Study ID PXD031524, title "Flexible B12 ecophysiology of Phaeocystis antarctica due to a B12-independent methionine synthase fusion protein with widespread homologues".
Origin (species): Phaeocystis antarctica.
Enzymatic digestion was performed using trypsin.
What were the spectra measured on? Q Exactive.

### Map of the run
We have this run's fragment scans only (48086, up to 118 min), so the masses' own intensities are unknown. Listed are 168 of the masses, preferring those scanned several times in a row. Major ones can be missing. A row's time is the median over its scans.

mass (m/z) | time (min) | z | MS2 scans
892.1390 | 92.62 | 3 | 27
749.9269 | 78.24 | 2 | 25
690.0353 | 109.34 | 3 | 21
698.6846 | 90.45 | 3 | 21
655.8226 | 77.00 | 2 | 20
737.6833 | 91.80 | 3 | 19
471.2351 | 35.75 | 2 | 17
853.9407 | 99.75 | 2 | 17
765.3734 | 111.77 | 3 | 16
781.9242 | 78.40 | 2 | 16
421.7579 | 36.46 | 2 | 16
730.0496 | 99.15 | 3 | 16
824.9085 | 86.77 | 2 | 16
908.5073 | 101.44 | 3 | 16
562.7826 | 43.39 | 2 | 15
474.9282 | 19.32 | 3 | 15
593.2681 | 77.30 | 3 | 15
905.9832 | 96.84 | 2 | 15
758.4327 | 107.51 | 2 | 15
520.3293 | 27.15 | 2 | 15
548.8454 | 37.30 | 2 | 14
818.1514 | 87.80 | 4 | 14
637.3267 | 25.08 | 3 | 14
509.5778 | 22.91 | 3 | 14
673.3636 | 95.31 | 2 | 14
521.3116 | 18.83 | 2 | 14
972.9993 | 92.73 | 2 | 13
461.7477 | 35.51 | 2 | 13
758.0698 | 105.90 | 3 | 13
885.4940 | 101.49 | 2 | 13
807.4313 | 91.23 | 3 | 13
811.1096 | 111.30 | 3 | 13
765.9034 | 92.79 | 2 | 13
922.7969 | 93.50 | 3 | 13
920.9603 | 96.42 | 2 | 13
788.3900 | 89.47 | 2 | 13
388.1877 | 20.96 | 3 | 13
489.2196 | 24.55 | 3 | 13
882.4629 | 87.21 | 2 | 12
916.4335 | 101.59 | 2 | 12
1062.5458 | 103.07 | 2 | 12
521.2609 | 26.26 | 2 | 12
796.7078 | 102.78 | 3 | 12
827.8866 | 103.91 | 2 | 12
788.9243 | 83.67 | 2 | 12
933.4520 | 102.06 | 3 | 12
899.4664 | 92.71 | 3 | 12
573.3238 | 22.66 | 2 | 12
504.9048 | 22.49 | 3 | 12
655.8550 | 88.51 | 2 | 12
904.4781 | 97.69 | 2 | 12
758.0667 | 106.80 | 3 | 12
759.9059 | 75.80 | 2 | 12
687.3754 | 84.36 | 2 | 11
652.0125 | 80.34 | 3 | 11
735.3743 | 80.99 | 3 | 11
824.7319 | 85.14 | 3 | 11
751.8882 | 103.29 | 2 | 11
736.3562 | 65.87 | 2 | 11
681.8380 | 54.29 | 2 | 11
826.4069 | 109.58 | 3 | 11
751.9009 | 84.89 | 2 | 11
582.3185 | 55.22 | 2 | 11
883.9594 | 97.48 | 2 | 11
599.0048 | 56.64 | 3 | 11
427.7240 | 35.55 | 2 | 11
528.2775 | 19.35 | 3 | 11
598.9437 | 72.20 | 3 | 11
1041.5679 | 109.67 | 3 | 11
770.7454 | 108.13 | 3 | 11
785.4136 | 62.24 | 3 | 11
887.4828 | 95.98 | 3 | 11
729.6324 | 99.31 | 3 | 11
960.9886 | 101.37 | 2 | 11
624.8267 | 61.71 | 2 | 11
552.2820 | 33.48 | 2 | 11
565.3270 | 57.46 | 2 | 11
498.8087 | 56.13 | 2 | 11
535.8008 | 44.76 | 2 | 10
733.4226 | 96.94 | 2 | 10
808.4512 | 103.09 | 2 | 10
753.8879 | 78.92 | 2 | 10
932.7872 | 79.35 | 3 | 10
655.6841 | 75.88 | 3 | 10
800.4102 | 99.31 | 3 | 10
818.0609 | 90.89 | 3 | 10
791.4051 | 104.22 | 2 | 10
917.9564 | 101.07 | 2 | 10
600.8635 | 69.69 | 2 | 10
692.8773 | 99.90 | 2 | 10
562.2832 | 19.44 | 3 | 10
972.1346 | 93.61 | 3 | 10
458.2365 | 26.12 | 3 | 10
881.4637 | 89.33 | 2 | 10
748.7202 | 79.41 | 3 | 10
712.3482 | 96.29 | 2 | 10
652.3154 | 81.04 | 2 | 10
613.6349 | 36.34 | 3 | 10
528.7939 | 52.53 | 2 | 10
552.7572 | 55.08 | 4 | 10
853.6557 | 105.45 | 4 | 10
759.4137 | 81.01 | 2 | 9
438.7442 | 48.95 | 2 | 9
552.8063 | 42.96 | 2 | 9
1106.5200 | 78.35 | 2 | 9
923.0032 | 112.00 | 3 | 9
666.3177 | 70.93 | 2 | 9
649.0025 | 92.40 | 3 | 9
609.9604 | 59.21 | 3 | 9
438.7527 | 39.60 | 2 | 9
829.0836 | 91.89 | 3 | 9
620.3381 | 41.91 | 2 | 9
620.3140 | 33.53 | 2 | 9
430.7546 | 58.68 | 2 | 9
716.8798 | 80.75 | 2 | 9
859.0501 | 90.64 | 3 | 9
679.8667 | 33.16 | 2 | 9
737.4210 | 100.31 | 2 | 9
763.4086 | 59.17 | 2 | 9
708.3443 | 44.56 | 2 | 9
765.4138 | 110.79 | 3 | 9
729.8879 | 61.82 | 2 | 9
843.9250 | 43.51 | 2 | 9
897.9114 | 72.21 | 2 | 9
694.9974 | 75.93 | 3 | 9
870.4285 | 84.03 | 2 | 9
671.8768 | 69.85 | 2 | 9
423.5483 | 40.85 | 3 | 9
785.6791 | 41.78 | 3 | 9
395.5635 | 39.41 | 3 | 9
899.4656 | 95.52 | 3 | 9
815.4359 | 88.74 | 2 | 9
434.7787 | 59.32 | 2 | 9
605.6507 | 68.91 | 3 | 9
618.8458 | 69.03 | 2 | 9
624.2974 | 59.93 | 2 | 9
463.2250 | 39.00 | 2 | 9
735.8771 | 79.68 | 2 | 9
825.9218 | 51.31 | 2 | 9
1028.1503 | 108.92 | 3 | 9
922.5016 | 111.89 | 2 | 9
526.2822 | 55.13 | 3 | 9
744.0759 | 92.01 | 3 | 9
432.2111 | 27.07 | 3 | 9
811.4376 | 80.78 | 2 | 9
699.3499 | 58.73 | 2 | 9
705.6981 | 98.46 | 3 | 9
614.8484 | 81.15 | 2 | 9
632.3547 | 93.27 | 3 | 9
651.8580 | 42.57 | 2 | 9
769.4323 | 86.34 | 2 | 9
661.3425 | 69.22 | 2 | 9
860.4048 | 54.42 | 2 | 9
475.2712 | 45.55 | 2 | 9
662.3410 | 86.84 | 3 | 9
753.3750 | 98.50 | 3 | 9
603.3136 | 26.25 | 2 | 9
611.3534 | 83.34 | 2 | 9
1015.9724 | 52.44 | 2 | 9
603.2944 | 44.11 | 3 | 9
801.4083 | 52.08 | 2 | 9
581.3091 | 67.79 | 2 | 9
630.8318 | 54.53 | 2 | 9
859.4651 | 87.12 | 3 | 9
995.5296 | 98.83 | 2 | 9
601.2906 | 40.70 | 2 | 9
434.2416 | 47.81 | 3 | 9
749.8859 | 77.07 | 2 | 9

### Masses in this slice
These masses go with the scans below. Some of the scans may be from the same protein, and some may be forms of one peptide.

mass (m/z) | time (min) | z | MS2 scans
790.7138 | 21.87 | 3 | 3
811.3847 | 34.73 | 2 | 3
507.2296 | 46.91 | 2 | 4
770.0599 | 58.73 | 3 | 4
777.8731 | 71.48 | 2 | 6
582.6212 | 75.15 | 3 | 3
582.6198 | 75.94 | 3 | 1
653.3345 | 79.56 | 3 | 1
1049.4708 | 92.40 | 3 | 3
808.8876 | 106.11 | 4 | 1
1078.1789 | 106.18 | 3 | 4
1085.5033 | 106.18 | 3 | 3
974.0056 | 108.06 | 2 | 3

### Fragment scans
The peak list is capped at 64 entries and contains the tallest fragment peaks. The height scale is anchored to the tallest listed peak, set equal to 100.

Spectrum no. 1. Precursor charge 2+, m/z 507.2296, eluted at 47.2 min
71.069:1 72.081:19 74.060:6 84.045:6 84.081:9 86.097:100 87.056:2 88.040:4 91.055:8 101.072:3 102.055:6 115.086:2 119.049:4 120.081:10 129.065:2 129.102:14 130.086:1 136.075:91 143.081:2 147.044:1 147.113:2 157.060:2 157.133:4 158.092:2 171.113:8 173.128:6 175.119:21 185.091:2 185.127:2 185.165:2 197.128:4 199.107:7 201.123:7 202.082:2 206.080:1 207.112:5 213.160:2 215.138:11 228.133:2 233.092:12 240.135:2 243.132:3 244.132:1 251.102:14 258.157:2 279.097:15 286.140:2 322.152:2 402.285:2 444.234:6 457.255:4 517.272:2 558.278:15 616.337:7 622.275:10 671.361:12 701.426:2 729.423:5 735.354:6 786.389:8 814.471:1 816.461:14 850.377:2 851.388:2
Annotated peaks: 86.097 is immonium L/I, 136.075 is immonium Y, 175.119 is y1, 558.278 is y4-CH4SO, 279.097 is b2, 251.102 is a2, 671.361 is y5-CH4SO, 622.275 is y4, 786.389 is y6-CH4SO, 735.354 is y5, 444.234 is y3-CH4SO, 88.040 is immonium D, 158.092 is y1-NH3, 87.056 is immonium N, 228.133 is internal IN, 322.152 is y2, 258.157 is y2-CH4SO, 850.377 is y6
Proposed sequence: YDINWM(+15.99)R
Confidence: 99%

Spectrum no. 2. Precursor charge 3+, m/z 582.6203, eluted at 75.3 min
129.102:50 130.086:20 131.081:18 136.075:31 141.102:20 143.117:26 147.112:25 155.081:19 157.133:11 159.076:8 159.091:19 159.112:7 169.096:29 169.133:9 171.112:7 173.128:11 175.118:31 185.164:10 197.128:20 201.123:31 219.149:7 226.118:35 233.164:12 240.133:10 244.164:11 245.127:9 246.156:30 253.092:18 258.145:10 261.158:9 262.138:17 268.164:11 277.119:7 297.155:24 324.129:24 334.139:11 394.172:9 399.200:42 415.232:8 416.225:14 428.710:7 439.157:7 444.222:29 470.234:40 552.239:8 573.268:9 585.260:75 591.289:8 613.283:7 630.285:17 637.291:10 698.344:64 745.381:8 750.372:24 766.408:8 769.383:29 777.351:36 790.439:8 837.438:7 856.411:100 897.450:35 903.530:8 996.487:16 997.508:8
Annotated peaks: 856.411 is y8, 585.260 is y5, 698.344 is y6, 129.102 is y1-H2O, 399.200 is y3, 470.234 is y4, 777.351 is b8, 226.118 is internal PGA, 444.222 is b5, 769.383 is y7, 147.112 is y1, 297.155 is internal PGAA, 324.129 is internal DAH, 130.086 is y1-NH3, 262.138 is y2, 416.225 is a5, 334.139 is internal FEG, 258.145 is internal GIS, 240.133 is internal GIS-H2O, 245.127 is b2, 573.268 is internal PGAAFE, 591.289 is b6, 428.710 is y8^2, 439.157 is internal DAHD
Proposed sequence: FPGAAFEGISAIDAHDK
Confidence: 99%

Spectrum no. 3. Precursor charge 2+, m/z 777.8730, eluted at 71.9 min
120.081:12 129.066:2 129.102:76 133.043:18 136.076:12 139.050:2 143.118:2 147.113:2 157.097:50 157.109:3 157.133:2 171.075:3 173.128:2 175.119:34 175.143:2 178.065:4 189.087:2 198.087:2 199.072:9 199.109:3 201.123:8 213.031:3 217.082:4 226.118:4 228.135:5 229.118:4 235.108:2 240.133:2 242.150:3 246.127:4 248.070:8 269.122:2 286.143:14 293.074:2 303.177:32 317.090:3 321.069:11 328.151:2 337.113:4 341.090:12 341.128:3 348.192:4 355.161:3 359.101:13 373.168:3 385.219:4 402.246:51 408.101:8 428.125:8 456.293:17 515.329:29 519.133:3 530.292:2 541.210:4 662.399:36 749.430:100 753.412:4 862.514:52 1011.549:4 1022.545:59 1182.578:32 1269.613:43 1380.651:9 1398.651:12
Annotated peaks: none made
Proposed sequence: no reliable match

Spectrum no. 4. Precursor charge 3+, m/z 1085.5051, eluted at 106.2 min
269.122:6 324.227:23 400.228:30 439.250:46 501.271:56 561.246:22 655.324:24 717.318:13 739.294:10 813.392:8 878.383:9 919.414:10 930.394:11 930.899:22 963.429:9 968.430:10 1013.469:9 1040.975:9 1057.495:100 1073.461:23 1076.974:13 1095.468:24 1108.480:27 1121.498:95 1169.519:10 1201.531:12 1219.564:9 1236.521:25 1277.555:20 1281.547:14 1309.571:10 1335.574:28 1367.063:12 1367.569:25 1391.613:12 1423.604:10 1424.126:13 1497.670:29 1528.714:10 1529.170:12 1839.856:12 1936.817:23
Annotated peaks: 1057.495 is y9-CH4SO, 1121.498 is y9, 501.271 is y4, 439.250 is internal PLLD, 400.228 is y3, 1108.480 is y20^2, 1236.521 is y10, 1367.569 is y24^2 13C, 655.324 is internal PLLDTD, 324.227 is internal PLL, 561.246 is y9^2, 1277.555 is y23-CH4SO^2, 1391.613 is y25-CH4SO^2, 1367.063 is y24^2, 1201.531 is y21^2, 1309.571 is y23^2, 919.414 is y16^2, 1169.519 is y21-CH4SO^2, 1528.714 is y27^2, 1423.604 is y25^2, 269.122 is internal PGN
Proposed sequence: VVPLLDTDWAGVEPGNYGIDPFNM(+15.99)DTPQR, carrying a sodium ion in place of a proton (+21.982 Da) at an undetermined site
Confidence: 40%
Could also be: none of these, 60%

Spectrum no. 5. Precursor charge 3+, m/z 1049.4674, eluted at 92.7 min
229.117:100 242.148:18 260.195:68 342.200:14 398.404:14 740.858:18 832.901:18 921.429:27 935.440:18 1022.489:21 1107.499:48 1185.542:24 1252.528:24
Annotated peaks: 229.117 is b2, 260.195 is y2, 1107.499 is y20^2, 921.429 is y8, 1185.542 is y22^2, 1252.528 is y11, 242.148 is internal LQ, 832.901 is y15^2, 342.200 is b3
Proposed sequence: VELQC(+57.02)M(+15.99)GVDDDGFVSLLTDDGGM(+15.99)REDIK
Confidence: 90%

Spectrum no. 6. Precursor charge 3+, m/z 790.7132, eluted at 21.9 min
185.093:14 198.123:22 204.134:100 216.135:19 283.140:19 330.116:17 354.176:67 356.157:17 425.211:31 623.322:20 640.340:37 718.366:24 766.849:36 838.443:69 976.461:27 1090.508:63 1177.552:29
Annotated peaks: 204.134 is y2, 838.443 is b9, 354.176 is internal PNAA, 1090.508 is y12, 640.340 is b7, 766.849 is y17^2, 425.211 is internal PNAAA, 1177.552 is y13, 976.461 is y10, 718.366 is y7, 198.123 is b2-H2O, 623.322 is b7-NH3, 283.140 is internal PNA, 216.135 is b2, 356.157 is internal PSGN, 185.093 is internal PS
Proposed sequence: SKPNAAAPTPSGNSGGGNSTNDAIGK
Confidence: 90%

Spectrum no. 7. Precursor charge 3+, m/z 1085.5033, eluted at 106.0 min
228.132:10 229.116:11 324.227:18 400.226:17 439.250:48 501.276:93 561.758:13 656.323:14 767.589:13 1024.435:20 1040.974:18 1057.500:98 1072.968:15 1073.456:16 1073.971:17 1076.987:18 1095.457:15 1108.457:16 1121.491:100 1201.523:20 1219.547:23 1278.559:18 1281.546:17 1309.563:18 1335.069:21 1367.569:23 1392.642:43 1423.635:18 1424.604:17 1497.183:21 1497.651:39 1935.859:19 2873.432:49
Annotated peaks: 1121.491 is y9, 1057.500 is y9-CH4SO, 501.276 is y4, 439.250 is internal PLLD, 1024.435 is y8, 1201.523 is y21^2, 1423.635 is y25^2, 1309.563 is y23^2, 324.227 is internal PLL, 400.226 is y3, 1072.968 is y19^2, 228.132 is internal AGV
Proposed sequence: VVPLLDTDWAGVEPGNYGIDPFNM(+15.99)DTPQR with a sodium ion in place of a proton (+21.982 Da); the site is not settled
Confidence: 40%
Could also be: none of these, 60%

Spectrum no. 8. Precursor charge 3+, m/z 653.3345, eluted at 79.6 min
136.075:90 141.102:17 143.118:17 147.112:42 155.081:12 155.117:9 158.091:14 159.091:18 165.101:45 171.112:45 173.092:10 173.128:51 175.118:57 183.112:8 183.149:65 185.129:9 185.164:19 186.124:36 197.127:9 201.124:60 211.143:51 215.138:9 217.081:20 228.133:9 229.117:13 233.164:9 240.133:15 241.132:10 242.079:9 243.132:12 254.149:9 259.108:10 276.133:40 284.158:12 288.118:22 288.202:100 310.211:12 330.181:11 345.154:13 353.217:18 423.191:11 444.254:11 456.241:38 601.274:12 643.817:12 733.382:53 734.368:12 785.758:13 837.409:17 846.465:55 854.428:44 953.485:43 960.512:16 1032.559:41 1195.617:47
Annotated peaks: 288.202 is y2, 136.075 is immonium Y, 175.118 is y1, 846.465 is y7, 733.382 is y6, 1195.617 is y10, 1032.559 is y9, 276.133 is b2, 288.118 is internal SEA, 158.091 is y1-NH3, 345.154 is b3-H2O, 259.108 is b2-NH3
Proposed sequence: FQSISEAYSVLSDKDLR
Confidence: 90%

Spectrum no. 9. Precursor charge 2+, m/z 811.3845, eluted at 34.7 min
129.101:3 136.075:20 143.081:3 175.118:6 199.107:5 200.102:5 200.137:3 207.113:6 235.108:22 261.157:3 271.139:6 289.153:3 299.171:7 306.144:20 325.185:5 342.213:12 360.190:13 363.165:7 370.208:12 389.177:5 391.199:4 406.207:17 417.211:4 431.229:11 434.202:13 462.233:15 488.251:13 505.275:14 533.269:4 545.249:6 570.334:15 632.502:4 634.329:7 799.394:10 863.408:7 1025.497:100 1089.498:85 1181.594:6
Annotated peaks: 1025.497 is y11-CH4SO, 1089.498 is y11, 235.108 is b2, 136.075 is immonium Y, 306.144 is b3, 406.207 is a5, 570.334 is y6-CH4SO, 505.275 is a6, 434.202 is b5, 863.408 is y9, 634.329 is y6, 299.171 is internal AAGV, 1181.594 is y13-CH4SO, 545.249 is y11^2, 175.118 is y1, 271.139 is internal AAAG, 207.113 is a2, 325.185 is internal AGVP, 200.102 is internal AAG, 533.269 is b6
Proposed sequence: YAAAGVPEGGDAVM(+15.99)AAR
Confidence: 90%

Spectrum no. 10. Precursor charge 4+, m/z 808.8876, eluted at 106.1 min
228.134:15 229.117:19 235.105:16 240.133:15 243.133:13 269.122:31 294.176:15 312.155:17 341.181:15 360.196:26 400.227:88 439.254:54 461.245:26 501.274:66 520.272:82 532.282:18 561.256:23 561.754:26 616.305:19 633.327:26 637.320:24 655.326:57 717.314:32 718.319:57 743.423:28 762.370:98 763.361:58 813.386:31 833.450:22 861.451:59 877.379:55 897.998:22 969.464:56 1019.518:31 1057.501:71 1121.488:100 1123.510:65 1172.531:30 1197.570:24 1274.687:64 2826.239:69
Annotated peaks: 1121.488 is y9, 400.227 is y3, 1057.501 is y9-CH4SO, 501.274 is y4, 655.326 is internal PLLDTD, 877.379 is y7, 439.254 is internal PLLD, 269.122 is internal PGN, 1172.531 is y10-CH4SO, 561.754 is y9^2 13C, 561.256 is y9^2, 616.305 is y5, 228.134 is internal AGV
Proposed sequence: VVPLLDTDWAGVEPGNYGIDPFNM(+15.99)DTPQR
Confidence: 60%
Could also be: none of these, 40%

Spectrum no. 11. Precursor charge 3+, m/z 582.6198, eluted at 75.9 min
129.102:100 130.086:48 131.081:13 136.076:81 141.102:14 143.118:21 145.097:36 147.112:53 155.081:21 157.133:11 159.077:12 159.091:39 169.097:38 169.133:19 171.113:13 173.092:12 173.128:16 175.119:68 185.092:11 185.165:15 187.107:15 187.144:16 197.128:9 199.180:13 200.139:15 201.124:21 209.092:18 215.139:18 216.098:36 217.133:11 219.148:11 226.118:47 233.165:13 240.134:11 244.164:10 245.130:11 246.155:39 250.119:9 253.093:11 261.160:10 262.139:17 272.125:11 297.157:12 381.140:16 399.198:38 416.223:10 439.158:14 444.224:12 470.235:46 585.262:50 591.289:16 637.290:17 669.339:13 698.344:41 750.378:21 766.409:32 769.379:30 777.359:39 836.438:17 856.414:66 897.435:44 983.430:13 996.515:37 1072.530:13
Same precursor as scan 2. The peaks in common include that scan's y1, y2, y3, y4, y5, y6, y7 and y8.
Annotated peaks: 129.102 is y1-H2O, 856.414 is y8, 147.112 is y1, 585.262 is y5, 130.086 is y1-NH3, 226.118 is internal PGA, 470.235 is y4, 698.344 is y6, 777.359 is b8, 399.198 is y3, 769.379 is y7, 262.139 is y2, 591.289 is b6, 439.158 is internal DAHD, 297.157 is internal PGAA, 444.224 is b5, 245.130 is b2, 217.133 is a2
Proposed sequence: FPGAAFEGISAIDAHDK
Confidence: 99%

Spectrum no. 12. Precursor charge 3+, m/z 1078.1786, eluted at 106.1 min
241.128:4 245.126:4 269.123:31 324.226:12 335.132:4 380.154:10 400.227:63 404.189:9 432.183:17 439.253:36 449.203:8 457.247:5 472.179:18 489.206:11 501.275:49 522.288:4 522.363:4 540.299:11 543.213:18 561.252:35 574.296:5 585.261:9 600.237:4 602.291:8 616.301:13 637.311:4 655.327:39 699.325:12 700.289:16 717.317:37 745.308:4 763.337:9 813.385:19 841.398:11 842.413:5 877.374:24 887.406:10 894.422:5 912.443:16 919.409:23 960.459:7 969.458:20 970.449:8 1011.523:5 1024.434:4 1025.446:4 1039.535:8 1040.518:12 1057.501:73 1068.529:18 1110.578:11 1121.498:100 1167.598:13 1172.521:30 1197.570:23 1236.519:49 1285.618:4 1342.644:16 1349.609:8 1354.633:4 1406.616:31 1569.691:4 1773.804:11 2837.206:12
Annotated peaks: 1121.498 is y9, 1057.501 is y9-CH4SO, 400.227 is y3, 1236.519 is y10, 501.275 is y4, 655.327 is internal PLLDTD, 439.253 is internal PLLD, 561.252 is y9^2, 269.123 is internal PGN, 1406.616 is y12, 1172.521 is y10-CH4SO, 877.374 is y7, 919.409 is y16^2, 813.385 is y7-CH4SO, 432.183 is internal PGNY, 1167.598 is b11, 616.301 is y5, 324.226 is internal PLL, 1110.578 is b10, 489.206 is internal PGNYG, 1773.804 is y16-CH4SO, 540.299 is internal PLLDT, 887.406 is y16-CH4SO^2, 763.337 is y6, 449.203 is internal YGID, 602.291 is internal PGNYGI, 1349.609 is y11, 1039.535 is b9, 1025.446 is y8 13C, 335.132 is internal GNY, 1569.691 is y13, 522.363 is b5, 245.126 is internal PF, 1024.434 is y8
Proposed sequence: VVPLLDTDWAGVEPGNYGIDPFNM(+15.99)DTPQR
Confidence: 99%

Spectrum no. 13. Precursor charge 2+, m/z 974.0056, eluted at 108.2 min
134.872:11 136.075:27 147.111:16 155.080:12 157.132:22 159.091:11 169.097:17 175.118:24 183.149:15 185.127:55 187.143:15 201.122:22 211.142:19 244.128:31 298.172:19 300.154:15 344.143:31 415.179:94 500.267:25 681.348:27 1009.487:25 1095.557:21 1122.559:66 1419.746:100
Annotated peaks: 1419.746 is y14, 415.179 is b4, 1122.559 is y11, 185.127 is b2, 344.143 is internal LDD, 681.348 is y7, 1009.487 is y10, 157.132 is a2, 201.122 is internal TV, 298.172 is internal PTV, 211.142 is internal LP, 147.111 is y1, 300.154 is b3, 183.149 is internal LP-CO
Proposed sequence: ALDDLPTVLDNVFASTAGK
Confidence: 90%

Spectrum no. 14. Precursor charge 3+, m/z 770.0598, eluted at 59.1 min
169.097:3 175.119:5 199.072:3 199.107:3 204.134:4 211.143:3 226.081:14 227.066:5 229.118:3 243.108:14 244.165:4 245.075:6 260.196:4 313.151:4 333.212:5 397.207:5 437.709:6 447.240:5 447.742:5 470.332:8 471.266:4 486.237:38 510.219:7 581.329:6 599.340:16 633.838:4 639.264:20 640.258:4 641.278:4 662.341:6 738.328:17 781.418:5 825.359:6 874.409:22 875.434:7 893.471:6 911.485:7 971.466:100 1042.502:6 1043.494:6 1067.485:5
Annotated peaks: 971.466 is y9, 486.237 is y9^2, 874.409 is y8, 639.264 is internal PPDAEE, 599.340 is b5, 243.108 is internal NQ, 911.485 is b8, 510.219 is internal PPDAE, 893.471 is b8-H2O, 245.075 is b2, 581.329 is b5-H2O, 437.709 is y8^2, 1042.502 is y10, 662.341 is y6, 447.742 is b8-H2O^2 13C, 447.240 is b8-H2O^2, 397.207 is b7-NH3^2, 227.066 is b2-H2O, 333.212 is y3, 641.278 is internal PDAEEV, 633.838 is b11^2, 313.151 is internal PNT, 211.143 is internal LP, 229.118 is internal DI, 169.097 is internal AP
Proposed sequence: EDIKLPNTLNQAPPDAEEVSK
Confidence: 90%

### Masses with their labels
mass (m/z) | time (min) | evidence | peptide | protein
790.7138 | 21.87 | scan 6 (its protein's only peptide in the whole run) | SKPNAAAPTPSGNSGGGNSTNDAIGK | Charged multivesicular body protein 4b (A0A7S0ENQ0) (rests on one peptide)
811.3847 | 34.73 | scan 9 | YAAAGVPEGGDAVM(+15.99)AAR | Prolyl 4-hydroxylase alpha subunit domain-containing protein (A0A7S0HG85)
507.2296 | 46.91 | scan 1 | YDINWM(+15.99)R | Light harvesting protein (A0A7S0ED18)
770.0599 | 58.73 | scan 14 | EDIKLPNTLNQAPPDAEEVSK | Eukaryotic translation initiation factor 5A (A0A6T7TZ18)
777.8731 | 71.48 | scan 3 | not assigned | -
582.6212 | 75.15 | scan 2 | FPGAAFEGISAIDAHDK | Light harvesting protein (A0A7S0ED18)
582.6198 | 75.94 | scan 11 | FPGAAFEGISAIDAHDK | Light harvesting protein (A0A7S0ED18)
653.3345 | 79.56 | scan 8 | FQSISEAYSVLSDKDLR | Uncharacterized protein (A0A7S0NGF3)
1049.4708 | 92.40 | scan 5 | VELQC(+57.02)M(+15.99)GVDDDGFVSLLTDDGGM(+15.99)REDIK | Eukaryotic translation initiation factor 5A (A0A6T7TZ18)
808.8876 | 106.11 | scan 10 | VVPLLDTDWAGVEPGNYGIDPFNM(+15.99)DTPQR (uncertain) | Light harvesting protein (A0A7S0ED18), if the peptide is right
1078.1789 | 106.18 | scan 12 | VVPLLDTDWAGVEPGNYGIDPFNM(+15.99)DTPQR | Light harvesting protein (A0A7S0ED18)
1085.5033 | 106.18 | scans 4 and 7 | VVPLLDTDWAGVEPGNYGIDPFNM(+15.99)DTPQR with a sodium ion in place of a proton (+21.982 Da) (unlocalised) (only a guess) | Light harvesting protein (A0A7S0ED18), if the peptide is right
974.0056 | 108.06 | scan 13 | ALDDLPTVLDNVFASTAGK | Prolyl 4-hydroxylase alpha subunit domain-containing protein (A0A7S0HG85)

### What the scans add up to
- Scans 1, 2, 11 and 12: 3 peptides of Light harvesting protein (PANT1444_LOCUS7101, A0A7S0ED18). These scans cover residues 61-67, 93-109 and 134-162 of its 193 residues. Scans 4, 7 and 10 may belong here too.
- Scans 5 and 14: 2 peptides of Eukaryotic translation initiation factor 5A (PANT1444_LOCUS20093, A0A6T7TZ18). These scans cover residues 89-133 of its 166 residues.
- Scans 9 and 13: 2 peptides of Prolyl 4-hydroxylase alpha subunit domain-containing protein (PANT1444_LOCUS6064, A0A7S0HG85). These scans cover residues 195-213 and 563-579 of its 586 residues.